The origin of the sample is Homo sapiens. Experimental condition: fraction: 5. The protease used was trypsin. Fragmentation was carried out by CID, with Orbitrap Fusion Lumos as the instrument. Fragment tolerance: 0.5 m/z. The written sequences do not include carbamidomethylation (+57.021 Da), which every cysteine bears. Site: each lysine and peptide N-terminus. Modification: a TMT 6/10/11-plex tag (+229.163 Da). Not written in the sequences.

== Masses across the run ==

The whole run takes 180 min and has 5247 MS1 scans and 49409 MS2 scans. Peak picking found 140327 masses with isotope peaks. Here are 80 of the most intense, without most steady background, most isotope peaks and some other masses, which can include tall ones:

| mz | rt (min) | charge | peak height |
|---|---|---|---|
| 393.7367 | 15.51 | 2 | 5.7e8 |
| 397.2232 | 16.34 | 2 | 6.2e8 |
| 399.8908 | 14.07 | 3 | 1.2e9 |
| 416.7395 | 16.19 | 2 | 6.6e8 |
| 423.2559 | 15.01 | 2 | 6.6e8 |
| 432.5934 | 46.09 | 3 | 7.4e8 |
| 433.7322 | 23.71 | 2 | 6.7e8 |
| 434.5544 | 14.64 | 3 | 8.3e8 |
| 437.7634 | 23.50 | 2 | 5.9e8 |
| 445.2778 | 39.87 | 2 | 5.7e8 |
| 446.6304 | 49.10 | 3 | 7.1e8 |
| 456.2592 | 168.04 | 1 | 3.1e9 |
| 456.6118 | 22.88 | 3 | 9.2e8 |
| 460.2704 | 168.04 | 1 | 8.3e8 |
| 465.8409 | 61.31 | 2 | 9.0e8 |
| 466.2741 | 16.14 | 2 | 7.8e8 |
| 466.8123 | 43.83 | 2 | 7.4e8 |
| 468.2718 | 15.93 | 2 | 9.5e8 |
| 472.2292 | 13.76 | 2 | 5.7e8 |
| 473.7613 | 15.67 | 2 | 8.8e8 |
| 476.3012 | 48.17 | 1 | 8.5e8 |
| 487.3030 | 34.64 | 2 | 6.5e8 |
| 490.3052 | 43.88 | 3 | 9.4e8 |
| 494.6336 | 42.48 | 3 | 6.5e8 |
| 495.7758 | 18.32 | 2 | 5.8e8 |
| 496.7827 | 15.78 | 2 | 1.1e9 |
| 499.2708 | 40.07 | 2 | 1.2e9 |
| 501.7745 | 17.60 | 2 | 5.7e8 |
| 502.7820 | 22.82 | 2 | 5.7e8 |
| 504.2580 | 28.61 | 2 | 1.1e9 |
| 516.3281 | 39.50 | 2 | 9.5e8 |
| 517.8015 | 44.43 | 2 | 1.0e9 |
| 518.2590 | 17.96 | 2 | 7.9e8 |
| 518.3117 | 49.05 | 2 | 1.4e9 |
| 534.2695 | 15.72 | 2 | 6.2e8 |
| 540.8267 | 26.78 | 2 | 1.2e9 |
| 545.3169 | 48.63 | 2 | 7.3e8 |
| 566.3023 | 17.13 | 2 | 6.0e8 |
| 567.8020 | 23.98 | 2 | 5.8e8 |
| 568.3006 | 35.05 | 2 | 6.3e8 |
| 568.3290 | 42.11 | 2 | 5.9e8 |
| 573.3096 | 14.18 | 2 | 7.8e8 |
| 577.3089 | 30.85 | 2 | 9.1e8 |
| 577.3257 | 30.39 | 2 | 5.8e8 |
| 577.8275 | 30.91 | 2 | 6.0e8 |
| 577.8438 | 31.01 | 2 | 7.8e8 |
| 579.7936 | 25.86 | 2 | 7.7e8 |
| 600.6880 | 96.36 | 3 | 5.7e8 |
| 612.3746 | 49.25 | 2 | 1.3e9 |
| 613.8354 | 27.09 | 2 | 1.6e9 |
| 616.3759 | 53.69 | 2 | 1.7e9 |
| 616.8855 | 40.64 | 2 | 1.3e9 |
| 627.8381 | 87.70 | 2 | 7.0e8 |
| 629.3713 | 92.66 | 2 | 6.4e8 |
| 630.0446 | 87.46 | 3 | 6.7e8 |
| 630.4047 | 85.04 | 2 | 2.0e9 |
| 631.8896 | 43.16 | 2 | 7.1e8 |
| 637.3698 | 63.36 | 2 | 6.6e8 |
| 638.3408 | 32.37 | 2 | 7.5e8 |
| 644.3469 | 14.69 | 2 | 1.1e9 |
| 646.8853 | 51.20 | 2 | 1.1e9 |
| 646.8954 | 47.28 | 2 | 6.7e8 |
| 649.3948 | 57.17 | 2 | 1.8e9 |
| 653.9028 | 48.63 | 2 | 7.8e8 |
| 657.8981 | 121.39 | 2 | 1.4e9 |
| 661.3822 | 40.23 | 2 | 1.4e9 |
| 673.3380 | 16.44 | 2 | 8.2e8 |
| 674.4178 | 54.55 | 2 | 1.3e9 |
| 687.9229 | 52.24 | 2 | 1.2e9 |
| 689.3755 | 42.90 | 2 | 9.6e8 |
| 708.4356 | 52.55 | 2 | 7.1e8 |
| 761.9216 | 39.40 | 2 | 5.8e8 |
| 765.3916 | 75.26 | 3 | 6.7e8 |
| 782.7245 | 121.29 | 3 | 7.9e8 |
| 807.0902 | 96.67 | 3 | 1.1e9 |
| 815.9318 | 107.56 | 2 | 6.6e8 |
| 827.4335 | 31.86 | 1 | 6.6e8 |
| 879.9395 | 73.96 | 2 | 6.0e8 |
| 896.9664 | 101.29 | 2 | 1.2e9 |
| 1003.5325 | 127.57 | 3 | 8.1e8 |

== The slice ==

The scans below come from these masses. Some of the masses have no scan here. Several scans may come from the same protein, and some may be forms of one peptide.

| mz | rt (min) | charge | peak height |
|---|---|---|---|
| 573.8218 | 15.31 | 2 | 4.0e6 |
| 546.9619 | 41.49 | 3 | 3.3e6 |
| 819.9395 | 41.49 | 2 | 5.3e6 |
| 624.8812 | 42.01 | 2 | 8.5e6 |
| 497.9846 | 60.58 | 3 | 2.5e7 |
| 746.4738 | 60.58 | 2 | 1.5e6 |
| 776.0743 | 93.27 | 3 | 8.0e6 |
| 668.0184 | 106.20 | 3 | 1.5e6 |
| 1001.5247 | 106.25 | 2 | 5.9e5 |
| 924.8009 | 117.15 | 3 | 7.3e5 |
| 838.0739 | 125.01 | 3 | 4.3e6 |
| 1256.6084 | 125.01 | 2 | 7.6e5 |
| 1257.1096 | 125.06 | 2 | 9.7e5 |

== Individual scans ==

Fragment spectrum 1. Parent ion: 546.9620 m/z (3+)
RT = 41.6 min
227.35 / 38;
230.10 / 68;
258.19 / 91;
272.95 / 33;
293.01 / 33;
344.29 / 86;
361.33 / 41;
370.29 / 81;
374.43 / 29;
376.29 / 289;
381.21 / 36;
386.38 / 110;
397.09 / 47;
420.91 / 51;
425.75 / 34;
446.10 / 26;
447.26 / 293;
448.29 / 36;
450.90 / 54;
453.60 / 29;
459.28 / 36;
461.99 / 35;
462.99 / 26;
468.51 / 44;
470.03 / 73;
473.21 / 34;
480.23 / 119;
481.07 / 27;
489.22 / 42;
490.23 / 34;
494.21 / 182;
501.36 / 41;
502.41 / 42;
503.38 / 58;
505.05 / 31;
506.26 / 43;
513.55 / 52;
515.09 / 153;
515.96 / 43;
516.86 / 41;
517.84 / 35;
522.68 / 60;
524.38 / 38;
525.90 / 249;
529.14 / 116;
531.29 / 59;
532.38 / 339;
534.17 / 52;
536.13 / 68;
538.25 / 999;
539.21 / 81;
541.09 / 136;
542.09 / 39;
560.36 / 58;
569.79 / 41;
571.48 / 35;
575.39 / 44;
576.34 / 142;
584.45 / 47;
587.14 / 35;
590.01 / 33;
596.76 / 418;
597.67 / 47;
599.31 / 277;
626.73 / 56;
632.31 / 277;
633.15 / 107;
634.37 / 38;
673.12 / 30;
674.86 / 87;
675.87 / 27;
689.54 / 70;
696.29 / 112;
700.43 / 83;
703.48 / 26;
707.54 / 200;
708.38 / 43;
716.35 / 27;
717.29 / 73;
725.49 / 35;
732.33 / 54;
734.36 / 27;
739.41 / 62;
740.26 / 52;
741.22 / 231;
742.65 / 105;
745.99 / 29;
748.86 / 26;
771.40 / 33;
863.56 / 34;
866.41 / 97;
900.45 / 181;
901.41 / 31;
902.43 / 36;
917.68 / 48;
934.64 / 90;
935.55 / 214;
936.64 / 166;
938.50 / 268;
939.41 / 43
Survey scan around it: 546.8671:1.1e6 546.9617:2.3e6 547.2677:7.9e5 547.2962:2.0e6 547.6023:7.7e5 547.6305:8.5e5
Matched peaks: 370.29 -> y(4) 2+ | 376.29 -> y(1) | 386.38 -> b(5) 2+ | 447.26 -> y(2) | 448.29 -> y(2) isotope | 473.21 -> b(2) | 532.38 -> b(7) 2+ | 541.09 -> precursor-H2O 3+ | 576.34 -> y(3) | 596.76 -> b(8) 2+ | 632.31 -> b(9) 2+ | 700.43 -> b(4) | 739.41 -> y(4) | 771.40 -> b(5) | 900.45 -> b(6) | 901.41 -> b(6) isotope
Shortlist:
1) DQVQAEYEAK (almost certain, 99%)
Protein: Sorting nexin-30 (SNX30, Q5VWJ9)

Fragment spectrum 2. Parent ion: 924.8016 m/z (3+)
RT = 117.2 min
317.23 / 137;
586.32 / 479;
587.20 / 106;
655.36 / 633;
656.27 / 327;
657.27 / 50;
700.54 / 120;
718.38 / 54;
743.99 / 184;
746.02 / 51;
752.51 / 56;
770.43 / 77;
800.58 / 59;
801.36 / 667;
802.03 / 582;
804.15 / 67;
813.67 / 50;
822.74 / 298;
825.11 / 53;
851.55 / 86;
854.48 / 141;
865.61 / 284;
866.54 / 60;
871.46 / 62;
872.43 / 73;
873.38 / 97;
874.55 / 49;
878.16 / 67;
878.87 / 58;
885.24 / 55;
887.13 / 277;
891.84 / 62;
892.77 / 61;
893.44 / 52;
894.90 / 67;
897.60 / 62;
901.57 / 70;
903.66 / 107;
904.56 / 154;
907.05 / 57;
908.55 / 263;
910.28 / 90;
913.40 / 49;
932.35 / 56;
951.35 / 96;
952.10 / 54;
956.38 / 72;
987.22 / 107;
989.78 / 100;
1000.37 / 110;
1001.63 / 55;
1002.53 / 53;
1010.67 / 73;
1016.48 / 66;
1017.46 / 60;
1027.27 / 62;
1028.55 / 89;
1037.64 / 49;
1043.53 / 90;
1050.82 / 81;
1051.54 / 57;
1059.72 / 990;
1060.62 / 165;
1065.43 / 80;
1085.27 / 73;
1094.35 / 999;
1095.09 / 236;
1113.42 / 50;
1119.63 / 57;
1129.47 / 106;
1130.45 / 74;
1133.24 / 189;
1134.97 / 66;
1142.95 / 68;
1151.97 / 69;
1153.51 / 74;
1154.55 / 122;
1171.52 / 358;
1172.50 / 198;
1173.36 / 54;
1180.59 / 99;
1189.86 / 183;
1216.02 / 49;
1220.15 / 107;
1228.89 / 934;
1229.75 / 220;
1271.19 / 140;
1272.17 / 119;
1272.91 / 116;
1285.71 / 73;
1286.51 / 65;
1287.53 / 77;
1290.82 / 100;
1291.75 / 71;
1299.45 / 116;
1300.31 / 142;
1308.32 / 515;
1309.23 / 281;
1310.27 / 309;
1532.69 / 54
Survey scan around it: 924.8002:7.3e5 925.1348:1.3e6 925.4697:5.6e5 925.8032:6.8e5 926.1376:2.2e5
Matched peaks: 317.23 -> b(1) | 586.32 -> b(4) | 587.20 -> b(4) isotope | 655.36 -> y(5) | 656.27 -> y(5) isotope | 743.99 -> b(10) 2+ | 770.43 -> y(6) | 800.58 -> b(6) | 801.36 -> b(11) 2+ | 822.74 -> y(11) 2+ | 865.61 -> b(12) 2+ | 871.46 -> b(7) | 887.13 -> y(12) 2+ | 951.35 -> y(13) 2+ | 987.22 -> y(14) 2+ | 1000.37 -> b(8) | 1028.55 -> y(15)-H2O 2+ | 1037.64 -> y(15) 2+ | 1043.53 -> y(8) | 1059.72 -> b(15) 2+ | 1094.35 -> y(16) 2+ | 1129.47 -> b(9) | 1130.45 -> b(9) isotope | 1133.24 -> b(16) 2+ | 1153.51 -> y(9)-H2O | 1154.55 -> y(9)-NH3 | 1171.52 -> y(9) | 1172.50 -> y(9) isotope | 1189.86 -> b(17) 2+ | 1228.89 -> y(19) 2+ | 1271.19 -> b(18) 2+ | 1290.82 -> b(19)-H2O 2+ | 1299.45 -> b(19) 2+
Shortlist:
1) SPGDLTAEEKDQICDFLYGR (almost certain, 99%)
Protein: ATP-dependent DNA helicase Q4 (RECQL4, O94761)

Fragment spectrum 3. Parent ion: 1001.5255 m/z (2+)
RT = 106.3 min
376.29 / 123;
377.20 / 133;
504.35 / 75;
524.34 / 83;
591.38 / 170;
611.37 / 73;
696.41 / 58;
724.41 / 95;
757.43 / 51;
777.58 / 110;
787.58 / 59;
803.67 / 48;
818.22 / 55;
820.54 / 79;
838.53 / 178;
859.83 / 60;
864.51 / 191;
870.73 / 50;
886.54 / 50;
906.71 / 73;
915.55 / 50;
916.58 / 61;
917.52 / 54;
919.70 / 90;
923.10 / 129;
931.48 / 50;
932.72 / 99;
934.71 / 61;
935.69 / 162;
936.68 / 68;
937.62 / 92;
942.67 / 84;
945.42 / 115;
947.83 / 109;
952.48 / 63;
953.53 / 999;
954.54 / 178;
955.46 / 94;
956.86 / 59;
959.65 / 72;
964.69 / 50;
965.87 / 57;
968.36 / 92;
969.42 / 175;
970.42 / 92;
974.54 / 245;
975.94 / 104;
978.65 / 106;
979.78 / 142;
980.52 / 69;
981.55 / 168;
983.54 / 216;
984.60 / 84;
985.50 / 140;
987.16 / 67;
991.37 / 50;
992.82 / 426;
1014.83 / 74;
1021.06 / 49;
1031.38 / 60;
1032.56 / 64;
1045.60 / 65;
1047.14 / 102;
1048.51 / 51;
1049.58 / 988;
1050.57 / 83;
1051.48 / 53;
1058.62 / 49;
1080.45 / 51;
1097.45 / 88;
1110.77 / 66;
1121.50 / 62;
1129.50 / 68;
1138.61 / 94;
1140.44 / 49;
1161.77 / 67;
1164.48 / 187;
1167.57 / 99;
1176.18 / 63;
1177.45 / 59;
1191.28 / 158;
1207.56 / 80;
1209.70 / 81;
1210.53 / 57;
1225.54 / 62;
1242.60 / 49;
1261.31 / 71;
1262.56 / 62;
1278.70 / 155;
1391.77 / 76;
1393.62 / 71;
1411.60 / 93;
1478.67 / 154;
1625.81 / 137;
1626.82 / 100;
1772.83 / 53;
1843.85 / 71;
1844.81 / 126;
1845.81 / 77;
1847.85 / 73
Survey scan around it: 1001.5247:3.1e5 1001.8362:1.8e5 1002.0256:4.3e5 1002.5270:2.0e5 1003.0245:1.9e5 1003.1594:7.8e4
Matched peaks: 376.29 -> y(1) | 377.20 -> b(1) | 504.35 -> y(2) | 524.34 -> b(2) | 591.38 -> y(3) | 611.37 -> b(3) | 724.41 -> b(4) | 777.58 -> y(4) | 820.54 -> b(5)-H2O | 838.53 -> b(5) | 864.51 -> y(5) | 953.53 -> b(6) | 954.54 -> b(6) isotope | 974.54 -> y(6)-H2O | 992.82 -> precursor-H2O 2+ | 1032.56 -> y(7)-NH3 | 1049.58 -> y(7) | 1050.57 -> y(7) isotope | 1121.50 -> b(8)-NH3 | 1138.61 -> b(8) | 1164.48 -> y(8) | 1207.56 -> b(9)-H2O | 1225.54 -> b(9) | 1278.70 -> y(9) | 1391.77 -> y(10) | 1393.62 -> b(10)-H2O | 1411.60 -> b(10) | 1478.67 -> y(11) | 1625.81 -> y(12) | 1626.82 -> b(12)
Shortlist:
1) FFSLNDGQSWSQK (almost certain, 99%)
Protein: Nuclear receptor coactivator 3 (NCOA3, Q9Y6Q9)

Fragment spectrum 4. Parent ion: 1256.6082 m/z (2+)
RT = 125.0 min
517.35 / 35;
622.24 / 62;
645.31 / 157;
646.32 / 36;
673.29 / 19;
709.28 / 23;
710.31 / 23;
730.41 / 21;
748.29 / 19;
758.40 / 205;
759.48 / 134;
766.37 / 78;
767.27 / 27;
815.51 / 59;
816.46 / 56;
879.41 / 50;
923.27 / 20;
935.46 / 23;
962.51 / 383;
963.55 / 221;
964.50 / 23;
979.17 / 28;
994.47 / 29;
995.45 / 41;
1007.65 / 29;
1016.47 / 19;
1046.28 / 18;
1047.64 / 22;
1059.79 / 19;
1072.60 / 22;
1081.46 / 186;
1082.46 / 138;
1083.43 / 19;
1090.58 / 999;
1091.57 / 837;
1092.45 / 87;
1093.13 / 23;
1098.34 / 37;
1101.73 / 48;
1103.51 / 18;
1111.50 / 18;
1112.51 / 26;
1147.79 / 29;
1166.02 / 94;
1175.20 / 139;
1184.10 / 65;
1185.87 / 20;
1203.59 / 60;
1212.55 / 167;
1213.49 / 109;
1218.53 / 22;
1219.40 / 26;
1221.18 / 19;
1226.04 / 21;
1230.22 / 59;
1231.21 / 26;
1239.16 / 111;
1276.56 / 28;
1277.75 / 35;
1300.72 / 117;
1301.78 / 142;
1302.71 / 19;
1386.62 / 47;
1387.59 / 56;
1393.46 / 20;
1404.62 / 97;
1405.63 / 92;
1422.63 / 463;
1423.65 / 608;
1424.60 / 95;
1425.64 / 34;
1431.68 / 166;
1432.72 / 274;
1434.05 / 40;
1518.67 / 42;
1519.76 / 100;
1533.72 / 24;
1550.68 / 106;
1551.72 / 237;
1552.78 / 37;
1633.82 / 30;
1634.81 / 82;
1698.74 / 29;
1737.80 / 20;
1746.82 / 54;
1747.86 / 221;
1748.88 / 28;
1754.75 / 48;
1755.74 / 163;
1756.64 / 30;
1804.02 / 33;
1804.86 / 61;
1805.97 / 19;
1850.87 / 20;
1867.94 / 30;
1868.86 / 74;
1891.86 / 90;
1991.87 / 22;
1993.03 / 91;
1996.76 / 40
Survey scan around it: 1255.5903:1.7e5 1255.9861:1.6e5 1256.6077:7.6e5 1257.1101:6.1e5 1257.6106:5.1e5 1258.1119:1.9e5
Matched peaks: 517.35 -> b(3) | 622.24 -> y(7) | 645.31 -> b(4) | 646.32 -> b(4) isotope | 709.28 -> y(8) | 730.41 -> a(5) | 748.29 -> y(9)-H2O | 758.40 -> b(5) | 766.37 -> y(9) | 767.27 -> y(9) isotope | 815.51 -> b(6) | 879.41 -> y(10) | 962.51 -> b(7) | 963.55 -> b(7) isotope | 994.47 -> y(11) | 1072.60 -> b(8)-H2O | 1081.46 -> y(12) | 1082.46 -> y(12) isotope | 1090.58 -> b(8) | 1091.57 -> b(8) isotope | 1212.55 -> y(13) | 1213.49 -> y(13) isotope | 1300.72 -> b(10) | 1404.62 -> y(15)-H2O | 1405.63 -> y(15)-H2O isotope | 1422.63 -> y(15) | 1431.68 -> b(11) | 1518.67 -> b(12) | 1533.72 -> y(16)-NH3 | 1550.68 -> y(16) | 1633.82 -> b(13) | 1737.80 -> y(18)-NH3 | 1746.82 -> b(14) | 1754.75 -> y(18) | 1804.02 -> b(15) | 1850.87 -> y(19)-NH3 | 1867.94 -> y(19) | 1991.87 -> b(17)
Shortlist:
1) DATQLGFQPLMSDLGSTGSTEGA (almost certain, 99%)
Protein: MHC class I polypeptide-related sequence A (MICA, Q29983)

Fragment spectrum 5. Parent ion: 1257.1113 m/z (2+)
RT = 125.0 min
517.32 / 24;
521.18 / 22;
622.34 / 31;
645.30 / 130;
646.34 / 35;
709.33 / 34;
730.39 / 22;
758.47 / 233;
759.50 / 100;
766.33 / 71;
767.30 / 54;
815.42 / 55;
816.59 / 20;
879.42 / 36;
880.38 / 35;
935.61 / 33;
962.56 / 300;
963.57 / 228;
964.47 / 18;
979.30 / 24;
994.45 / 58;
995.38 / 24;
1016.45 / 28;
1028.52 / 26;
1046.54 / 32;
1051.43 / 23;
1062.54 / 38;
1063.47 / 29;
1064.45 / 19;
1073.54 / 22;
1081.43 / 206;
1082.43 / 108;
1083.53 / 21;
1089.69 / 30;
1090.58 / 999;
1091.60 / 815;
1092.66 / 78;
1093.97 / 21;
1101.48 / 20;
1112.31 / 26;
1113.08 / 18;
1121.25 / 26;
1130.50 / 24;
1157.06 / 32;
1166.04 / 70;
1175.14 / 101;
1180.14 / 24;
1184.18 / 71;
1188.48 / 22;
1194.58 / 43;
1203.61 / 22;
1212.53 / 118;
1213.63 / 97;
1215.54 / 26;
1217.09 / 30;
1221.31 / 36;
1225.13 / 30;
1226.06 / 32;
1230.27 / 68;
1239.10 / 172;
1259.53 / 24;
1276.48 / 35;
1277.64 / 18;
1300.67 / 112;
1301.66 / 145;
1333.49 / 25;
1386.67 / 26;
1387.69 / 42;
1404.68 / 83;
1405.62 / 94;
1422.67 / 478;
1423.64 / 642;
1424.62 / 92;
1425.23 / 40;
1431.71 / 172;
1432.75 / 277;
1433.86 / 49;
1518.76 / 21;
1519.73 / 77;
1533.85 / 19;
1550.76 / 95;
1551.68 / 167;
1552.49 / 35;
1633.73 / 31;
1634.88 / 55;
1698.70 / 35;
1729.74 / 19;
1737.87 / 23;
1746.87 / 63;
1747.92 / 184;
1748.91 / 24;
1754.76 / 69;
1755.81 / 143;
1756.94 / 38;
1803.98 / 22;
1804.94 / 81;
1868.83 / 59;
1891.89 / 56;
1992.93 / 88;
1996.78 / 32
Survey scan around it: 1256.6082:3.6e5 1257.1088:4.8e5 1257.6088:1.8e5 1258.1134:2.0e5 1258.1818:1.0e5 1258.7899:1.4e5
Relative to scan 4, this peptide measures about 1.01 Da heavier. Shared peaks include scan 4's y(7), y(8), y(9), y(10), y(11), y(12), y(13) and y(15).
Matched peaks: 517.32 -> b(3) | 521.18 -> y(6) | 622.34 -> y(7) | 645.30 -> b(4) | 646.34 -> b(4) isotope | 709.33 -> y(8) | 730.39 -> a(5) | 758.47 -> b(5) | 759.50 -> b(5) isotope | 766.33 -> y(9) | 815.42 -> b(6) | 816.59 -> b(6) isotope | 879.42 -> y(10) | 962.56 -> b(7) | 963.57 -> b(7) isotope | 994.45 -> y(11) | 995.38 -> y(11) isotope | 1073.54 -> b(8)-H2O | 1081.43 -> y(12) | 1082.43 -> y(12) isotope | 1194.58 -> y(13)-H2O | 1212.53 -> y(13) | 1213.63 -> y(13) isotope | 1301.66 -> b(10) | 1404.68 -> y(15)-H2O | 1422.67 -> y(15) | 1432.75 -> b(11) | 1433.86 -> b(11) isotope | 1519.73 -> b(12) | 1551.68 -> y(16) | 1552.49 -> y(16) isotope | 1634.88 -> b(13) | 1698.70 -> y(17) | 1737.87 -> y(18)-H2O | 1747.92 -> b(14) | 1748.91 -> b(14) isotope | 1755.81 -> y(18) | 1756.94 -> y(18) isotope | 1804.94 -> b(15) | 1868.83 -> y(19) | 1891.89 -> b(16) | 1992.93 -> b(17)
Shortlist:
1) DATQLGFQ[+0.9840]PLMSDLGSTGSTEGA (more likely than not, 80%)
2) DATQLGFQPLMSDLGSTGSTEGA picked at isotope +1 (less likely, 5%)
The extra dalton could be deamidation or an isotope peak.
Protein: MHC class I polypeptide-related sequence A (MICA, Q29983)

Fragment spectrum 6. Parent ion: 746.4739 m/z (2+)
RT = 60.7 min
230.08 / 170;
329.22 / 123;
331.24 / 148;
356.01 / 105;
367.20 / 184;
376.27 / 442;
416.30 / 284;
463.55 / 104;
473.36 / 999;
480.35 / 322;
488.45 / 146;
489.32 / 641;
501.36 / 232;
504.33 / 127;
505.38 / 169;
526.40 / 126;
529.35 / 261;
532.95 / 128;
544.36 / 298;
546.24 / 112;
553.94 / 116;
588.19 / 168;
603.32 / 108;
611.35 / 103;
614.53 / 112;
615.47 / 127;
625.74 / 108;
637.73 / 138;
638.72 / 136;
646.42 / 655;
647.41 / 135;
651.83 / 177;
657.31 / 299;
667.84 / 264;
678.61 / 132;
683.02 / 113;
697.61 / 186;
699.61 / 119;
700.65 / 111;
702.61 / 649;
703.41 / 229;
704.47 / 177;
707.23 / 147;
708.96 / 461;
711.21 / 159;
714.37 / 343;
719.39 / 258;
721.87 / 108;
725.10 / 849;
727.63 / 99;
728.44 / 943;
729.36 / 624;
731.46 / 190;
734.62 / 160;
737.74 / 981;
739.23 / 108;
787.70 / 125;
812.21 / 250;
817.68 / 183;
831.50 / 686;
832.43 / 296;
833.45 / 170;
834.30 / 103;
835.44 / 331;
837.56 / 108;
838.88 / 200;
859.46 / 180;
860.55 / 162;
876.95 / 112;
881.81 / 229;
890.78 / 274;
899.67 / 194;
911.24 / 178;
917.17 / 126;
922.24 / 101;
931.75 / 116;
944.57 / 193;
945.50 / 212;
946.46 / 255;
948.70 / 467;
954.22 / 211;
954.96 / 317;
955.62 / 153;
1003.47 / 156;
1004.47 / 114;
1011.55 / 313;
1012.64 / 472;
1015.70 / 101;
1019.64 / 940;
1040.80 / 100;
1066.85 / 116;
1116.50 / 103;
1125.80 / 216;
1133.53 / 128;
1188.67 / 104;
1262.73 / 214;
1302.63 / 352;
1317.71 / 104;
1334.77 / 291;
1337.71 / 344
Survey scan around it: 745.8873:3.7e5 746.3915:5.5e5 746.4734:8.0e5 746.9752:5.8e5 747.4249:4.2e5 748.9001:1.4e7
Matched peaks: 329.22 -> y(4) 2+ | 367.20 -> b(1) | 376.27 -> y(1) | 473.36 -> y(2) | 480.35 -> b(2) | 526.40 -> y(3)-H2O | 544.36 -> y(3) | 657.31 -> y(4) | 737.74 -> precursor-H2O 2+ | 835.44 -> b(5) | 899.67 -> y(6) | 948.70 -> b(6) | 1012.64 -> y(7) | 1019.64 -> b(7) | 1125.80 -> y(8)
Shortlist:
1) HLLNQIAPK (almost certain, 99%)
Protein: Plastin-3 (PLS3, P13797) (or a close relative)

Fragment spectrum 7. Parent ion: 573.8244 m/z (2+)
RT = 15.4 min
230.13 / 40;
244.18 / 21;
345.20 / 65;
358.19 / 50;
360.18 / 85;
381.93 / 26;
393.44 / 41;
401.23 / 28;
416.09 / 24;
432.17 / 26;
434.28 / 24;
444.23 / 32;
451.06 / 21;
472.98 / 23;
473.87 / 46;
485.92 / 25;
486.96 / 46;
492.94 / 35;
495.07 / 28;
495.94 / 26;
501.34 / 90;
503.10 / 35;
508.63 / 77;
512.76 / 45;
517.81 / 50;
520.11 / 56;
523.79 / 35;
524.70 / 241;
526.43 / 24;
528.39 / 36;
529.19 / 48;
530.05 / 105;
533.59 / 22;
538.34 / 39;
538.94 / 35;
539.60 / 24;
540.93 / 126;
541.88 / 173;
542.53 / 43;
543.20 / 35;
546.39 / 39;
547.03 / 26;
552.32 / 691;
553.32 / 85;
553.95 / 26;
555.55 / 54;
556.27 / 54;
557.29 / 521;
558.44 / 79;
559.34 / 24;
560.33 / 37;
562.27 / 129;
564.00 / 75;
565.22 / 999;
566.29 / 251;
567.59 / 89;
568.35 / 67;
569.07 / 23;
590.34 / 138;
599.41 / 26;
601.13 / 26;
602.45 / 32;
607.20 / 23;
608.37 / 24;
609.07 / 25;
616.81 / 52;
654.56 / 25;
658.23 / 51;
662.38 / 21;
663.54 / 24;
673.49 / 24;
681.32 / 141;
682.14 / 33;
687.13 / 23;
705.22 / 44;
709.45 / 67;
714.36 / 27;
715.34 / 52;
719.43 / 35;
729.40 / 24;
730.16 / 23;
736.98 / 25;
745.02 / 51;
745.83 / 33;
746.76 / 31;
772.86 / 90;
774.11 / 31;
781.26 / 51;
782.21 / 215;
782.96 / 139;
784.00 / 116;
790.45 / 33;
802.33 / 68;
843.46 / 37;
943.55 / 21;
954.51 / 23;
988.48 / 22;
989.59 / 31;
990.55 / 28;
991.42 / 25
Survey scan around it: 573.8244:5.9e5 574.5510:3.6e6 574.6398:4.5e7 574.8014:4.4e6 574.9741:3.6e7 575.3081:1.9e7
Matched peaks: 345.20 -> y(3) | 432.17 -> b(2) | 530.05 -> y(6) | 565.22 -> precursor-H2O 2+ | 599.41 -> b(4)-H2O | 715.34 -> y(8) | 802.33 -> b(7) | 954.51 -> b(9)-H2O
Shortlist:
1) TTGQAGGGLR (highly likely, 90%)
Protein: ATP-dependent DNA helicase Q4 (RECQL4, O94761)

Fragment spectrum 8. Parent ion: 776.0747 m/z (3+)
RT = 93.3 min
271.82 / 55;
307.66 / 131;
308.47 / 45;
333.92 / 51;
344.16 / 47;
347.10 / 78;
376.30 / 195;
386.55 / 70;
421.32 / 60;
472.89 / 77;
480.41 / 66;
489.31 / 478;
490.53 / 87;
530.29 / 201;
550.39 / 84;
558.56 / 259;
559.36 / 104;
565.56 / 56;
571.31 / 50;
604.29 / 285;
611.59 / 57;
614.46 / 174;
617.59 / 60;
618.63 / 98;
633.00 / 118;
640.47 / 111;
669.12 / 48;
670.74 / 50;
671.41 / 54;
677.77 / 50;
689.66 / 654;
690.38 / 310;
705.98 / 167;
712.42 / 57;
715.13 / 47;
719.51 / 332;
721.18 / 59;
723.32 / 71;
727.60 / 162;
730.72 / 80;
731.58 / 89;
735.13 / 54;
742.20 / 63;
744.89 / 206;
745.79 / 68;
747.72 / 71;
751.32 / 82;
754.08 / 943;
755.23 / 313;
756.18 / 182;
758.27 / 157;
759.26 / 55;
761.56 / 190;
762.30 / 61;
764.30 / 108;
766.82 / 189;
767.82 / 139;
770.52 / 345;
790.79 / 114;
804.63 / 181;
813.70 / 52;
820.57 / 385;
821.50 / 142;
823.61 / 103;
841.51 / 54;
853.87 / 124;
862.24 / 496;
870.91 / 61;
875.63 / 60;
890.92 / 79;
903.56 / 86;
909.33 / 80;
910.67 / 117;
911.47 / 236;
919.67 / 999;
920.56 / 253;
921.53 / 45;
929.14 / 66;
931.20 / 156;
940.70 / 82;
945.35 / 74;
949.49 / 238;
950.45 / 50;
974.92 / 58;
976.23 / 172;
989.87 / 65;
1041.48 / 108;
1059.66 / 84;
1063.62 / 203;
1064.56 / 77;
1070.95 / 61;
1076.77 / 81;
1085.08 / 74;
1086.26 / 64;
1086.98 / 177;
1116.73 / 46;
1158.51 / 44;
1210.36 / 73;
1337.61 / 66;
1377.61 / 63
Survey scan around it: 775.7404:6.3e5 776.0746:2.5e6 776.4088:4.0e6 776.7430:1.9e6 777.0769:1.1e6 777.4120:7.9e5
Matched peaks: 307.66 -> b(3) 2+ | 376.30 -> y(1) | 421.32 -> b(5) 2+ | 489.31 -> y(2) | 530.29 -> b(7) 2+ | 604.29 -> y(3) | 614.46 -> b(3) | 689.66 -> b(10) 2+ | 719.51 -> y(4) | 727.60 -> b(4) | 744.89 -> b(11)-H2O 2+ | 754.08 -> b(11) 2+ | 770.52 -> precursor-H2O 3+ | 804.63 -> b(12) 2+ | 820.57 -> y(5) | 821.50 -> y(5) isotope | 823.61 -> b(5)-H2O | 841.51 -> b(5) | 862.24 -> b(13) 2+ | 910.67 -> b(14)-H2O 2+ | 919.67 -> b(14) 2+ | 949.49 -> y(6) | 950.45 -> y(6) isotope | 976.23 -> b(15) 2+ | 1059.66 -> b(7) | 1063.62 -> y(7) | 1064.56 -> y(7) isotope | 1116.73 -> b(8) | 1377.61 -> b(10)
Shortlist:
1) RIDINMSGFNETDDLK (almost certain, 99%)
Protein: Plastin-3 (PLS3, P13797)

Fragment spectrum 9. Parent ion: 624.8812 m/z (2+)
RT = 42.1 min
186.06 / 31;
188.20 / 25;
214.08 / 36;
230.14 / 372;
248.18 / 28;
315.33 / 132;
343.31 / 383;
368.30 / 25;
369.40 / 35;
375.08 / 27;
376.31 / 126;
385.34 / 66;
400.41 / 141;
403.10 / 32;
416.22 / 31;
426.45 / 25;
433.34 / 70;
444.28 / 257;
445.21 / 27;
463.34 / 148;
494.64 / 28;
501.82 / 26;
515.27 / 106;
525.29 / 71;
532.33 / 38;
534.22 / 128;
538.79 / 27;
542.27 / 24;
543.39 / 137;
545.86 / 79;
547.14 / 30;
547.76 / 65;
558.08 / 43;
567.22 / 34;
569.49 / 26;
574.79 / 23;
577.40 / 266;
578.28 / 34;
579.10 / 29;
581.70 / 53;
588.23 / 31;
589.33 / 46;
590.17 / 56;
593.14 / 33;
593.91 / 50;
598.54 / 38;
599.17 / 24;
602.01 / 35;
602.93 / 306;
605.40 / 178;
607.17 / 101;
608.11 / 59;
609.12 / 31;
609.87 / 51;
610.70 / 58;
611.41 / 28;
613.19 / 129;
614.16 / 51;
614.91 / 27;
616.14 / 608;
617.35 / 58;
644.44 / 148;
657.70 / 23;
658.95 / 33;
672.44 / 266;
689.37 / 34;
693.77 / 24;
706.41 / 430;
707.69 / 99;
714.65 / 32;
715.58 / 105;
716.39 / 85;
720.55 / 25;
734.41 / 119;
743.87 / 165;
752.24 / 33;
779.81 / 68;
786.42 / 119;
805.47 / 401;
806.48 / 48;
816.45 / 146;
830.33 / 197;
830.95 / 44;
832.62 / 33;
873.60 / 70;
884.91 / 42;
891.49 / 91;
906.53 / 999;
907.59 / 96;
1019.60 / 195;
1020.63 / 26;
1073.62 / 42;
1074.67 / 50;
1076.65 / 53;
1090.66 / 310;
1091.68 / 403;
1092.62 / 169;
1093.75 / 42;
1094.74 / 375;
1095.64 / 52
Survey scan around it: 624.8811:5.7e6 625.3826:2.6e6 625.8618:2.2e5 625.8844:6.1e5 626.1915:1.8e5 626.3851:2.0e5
Matched peaks: 315.33 -> a(1) | 343.31 -> b(1) | 376.31 -> y(1) | 444.28 -> b(2) | 445.21 -> b(2) isotope | 463.34 -> y(2) | 515.27 -> a(3) | 525.29 -> b(3)-H2O | 543.39 -> b(3) | 577.40 -> y(3) | 578.28 -> y(3) isotope | 616.14 -> precursor-H2O 2+ | 644.44 -> a(4) | 672.44 -> b(4) | 689.37 -> y(4)-NH3 | 706.41 -> y(4) | 786.42 -> b(5) | 805.47 -> y(5) | 806.48 -> y(5) isotope | 873.60 -> b(6) | 906.53 -> y(6) | 907.59 -> y(6) isotope
Shortlist:
1) ITVENSK (about even, 45%)
2) ITAEATGK (less likely, 30%)
3) LTAEATGK (less likely, 5%)

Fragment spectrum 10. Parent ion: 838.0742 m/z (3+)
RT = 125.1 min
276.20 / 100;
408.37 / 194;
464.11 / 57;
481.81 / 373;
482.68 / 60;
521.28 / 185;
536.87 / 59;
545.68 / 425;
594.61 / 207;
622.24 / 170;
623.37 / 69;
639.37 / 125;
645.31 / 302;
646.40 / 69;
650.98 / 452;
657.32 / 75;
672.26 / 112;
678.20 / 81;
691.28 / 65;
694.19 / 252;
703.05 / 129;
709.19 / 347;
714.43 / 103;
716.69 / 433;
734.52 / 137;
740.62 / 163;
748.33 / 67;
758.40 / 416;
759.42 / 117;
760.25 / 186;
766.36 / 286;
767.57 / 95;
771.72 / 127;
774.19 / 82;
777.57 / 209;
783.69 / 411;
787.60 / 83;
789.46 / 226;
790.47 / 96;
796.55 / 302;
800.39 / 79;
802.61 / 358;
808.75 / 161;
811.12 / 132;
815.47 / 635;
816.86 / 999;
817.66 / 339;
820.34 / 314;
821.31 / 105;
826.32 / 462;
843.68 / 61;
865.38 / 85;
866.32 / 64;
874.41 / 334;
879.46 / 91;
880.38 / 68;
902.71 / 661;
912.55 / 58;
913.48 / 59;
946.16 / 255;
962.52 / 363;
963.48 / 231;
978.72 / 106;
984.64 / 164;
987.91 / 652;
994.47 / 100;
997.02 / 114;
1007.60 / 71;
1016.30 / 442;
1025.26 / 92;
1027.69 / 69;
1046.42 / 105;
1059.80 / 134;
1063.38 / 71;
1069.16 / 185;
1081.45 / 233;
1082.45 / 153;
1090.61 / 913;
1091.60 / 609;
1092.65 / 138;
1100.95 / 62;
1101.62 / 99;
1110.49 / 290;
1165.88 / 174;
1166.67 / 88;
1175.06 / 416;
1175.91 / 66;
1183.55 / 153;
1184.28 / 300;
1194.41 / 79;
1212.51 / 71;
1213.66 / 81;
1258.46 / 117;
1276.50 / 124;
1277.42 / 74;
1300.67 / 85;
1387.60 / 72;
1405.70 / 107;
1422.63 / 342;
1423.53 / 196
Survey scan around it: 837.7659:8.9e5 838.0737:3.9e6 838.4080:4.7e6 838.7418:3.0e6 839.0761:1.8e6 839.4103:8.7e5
Same neutral mass as scan 4, in a different charge state and at about the same time. The peaks in common include that scan's y(7), y(8), y(9), y(10), y(11), y(12), y(13) and y(15).
Matched peaks: 276.20 -> y(3) | 464.11 -> y(5) | 521.28 -> y(6) | 622.24 -> y(7) | 623.37 -> y(7) isotope | 645.31 -> b(4) | 646.40 -> b(4) isotope | 691.28 -> y(8)-H2O | 709.19 -> y(8) | 716.69 -> b(11) 2+ | 748.33 -> y(9)-H2O | 758.40 -> b(5) | 759.42 -> b(5) isotope | 766.36 -> y(9) | 815.47 -> b(6) | 874.41 -> b(14) 2+ | 879.46 -> y(10) | 902.71 -> b(15) 2+ | 946.16 -> b(16) 2+ | 962.52 -> b(7) | 963.48 -> b(7) isotope | 994.47 -> y(11) | 1016.30 -> b(18)-H2O 2+ | 1025.26 -> b(18) 2+ | 1063.38 -> y(12)-H2O | 1081.45 -> y(12) | 1082.45 -> y(12) isotope | 1090.61 -> b(8) | 1091.60 -> b(8) isotope | 1183.55 -> b(21) 2+ | 1194.41 -> y(13)-H2O | 1212.51 -> y(13) | 1300.67 -> b(10) | 1422.63 -> y(15) | 1423.53 -> y(15) isotope
Shortlist:
1) DATQLGFQPLMSDLGSTGSTEGA (almost certain, 99%)
Protein: MHC class I polypeptide-related sequence A (MICA, Q29983)

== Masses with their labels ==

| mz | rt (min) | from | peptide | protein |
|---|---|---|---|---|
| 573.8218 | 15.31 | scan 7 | TTGQAGGGLR | RECQL4 |
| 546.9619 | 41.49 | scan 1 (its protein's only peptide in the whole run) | DQVQAEYEAK | SNX30 (rests on one peptide) |
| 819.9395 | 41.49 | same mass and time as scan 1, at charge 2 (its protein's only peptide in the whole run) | DQVQAEYEAK | SNX30 (rests on one peptide) |
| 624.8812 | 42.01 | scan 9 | ITVENSK (only a guess) | - |
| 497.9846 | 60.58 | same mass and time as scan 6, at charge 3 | HLLNQIAPK | PLS3 (or a close relative) |
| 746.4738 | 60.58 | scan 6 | HLLNQIAPK | PLS3 (or a close relative) |
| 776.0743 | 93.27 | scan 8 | RIDINMSGFNETDDLK | PLS3 |
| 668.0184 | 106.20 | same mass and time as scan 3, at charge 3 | FFSLNDGQSWSQK | NCOA3 |
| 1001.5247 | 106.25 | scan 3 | FFSLNDGQSWSQK | NCOA3 |
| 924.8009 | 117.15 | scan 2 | SPGDLTAEEKDQICDFLYGR | RECQL4 |
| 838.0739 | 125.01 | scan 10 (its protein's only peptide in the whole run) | DATQLGFQPLMSDLGSTGSTEGA | MICA (rests on one peptide) |
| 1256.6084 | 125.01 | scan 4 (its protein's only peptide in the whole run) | DATQLGFQPLMSDLGSTGSTEGA | MICA (rests on one peptide) |
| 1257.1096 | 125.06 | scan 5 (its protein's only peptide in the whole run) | DATQLGFQ[+0.9840]PLMSDLGSTGSTEGA (uncertain) | MICA (rests on one peptide) |

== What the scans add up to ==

- Scans 2 and 7: 2 peptides of ATP-dependent DNA helicase Q4 (RECQL4, O94761). These scans cover residues 51-60 and 1039-1058 of its 1208 residues.
- Scans 6 and 8: 2 peptides of Plastin-3 (PLS3, P13797). These scans cover residues 304-312 and 320-335 of its 630 residues. 1 of the peptides could also come from a close relative.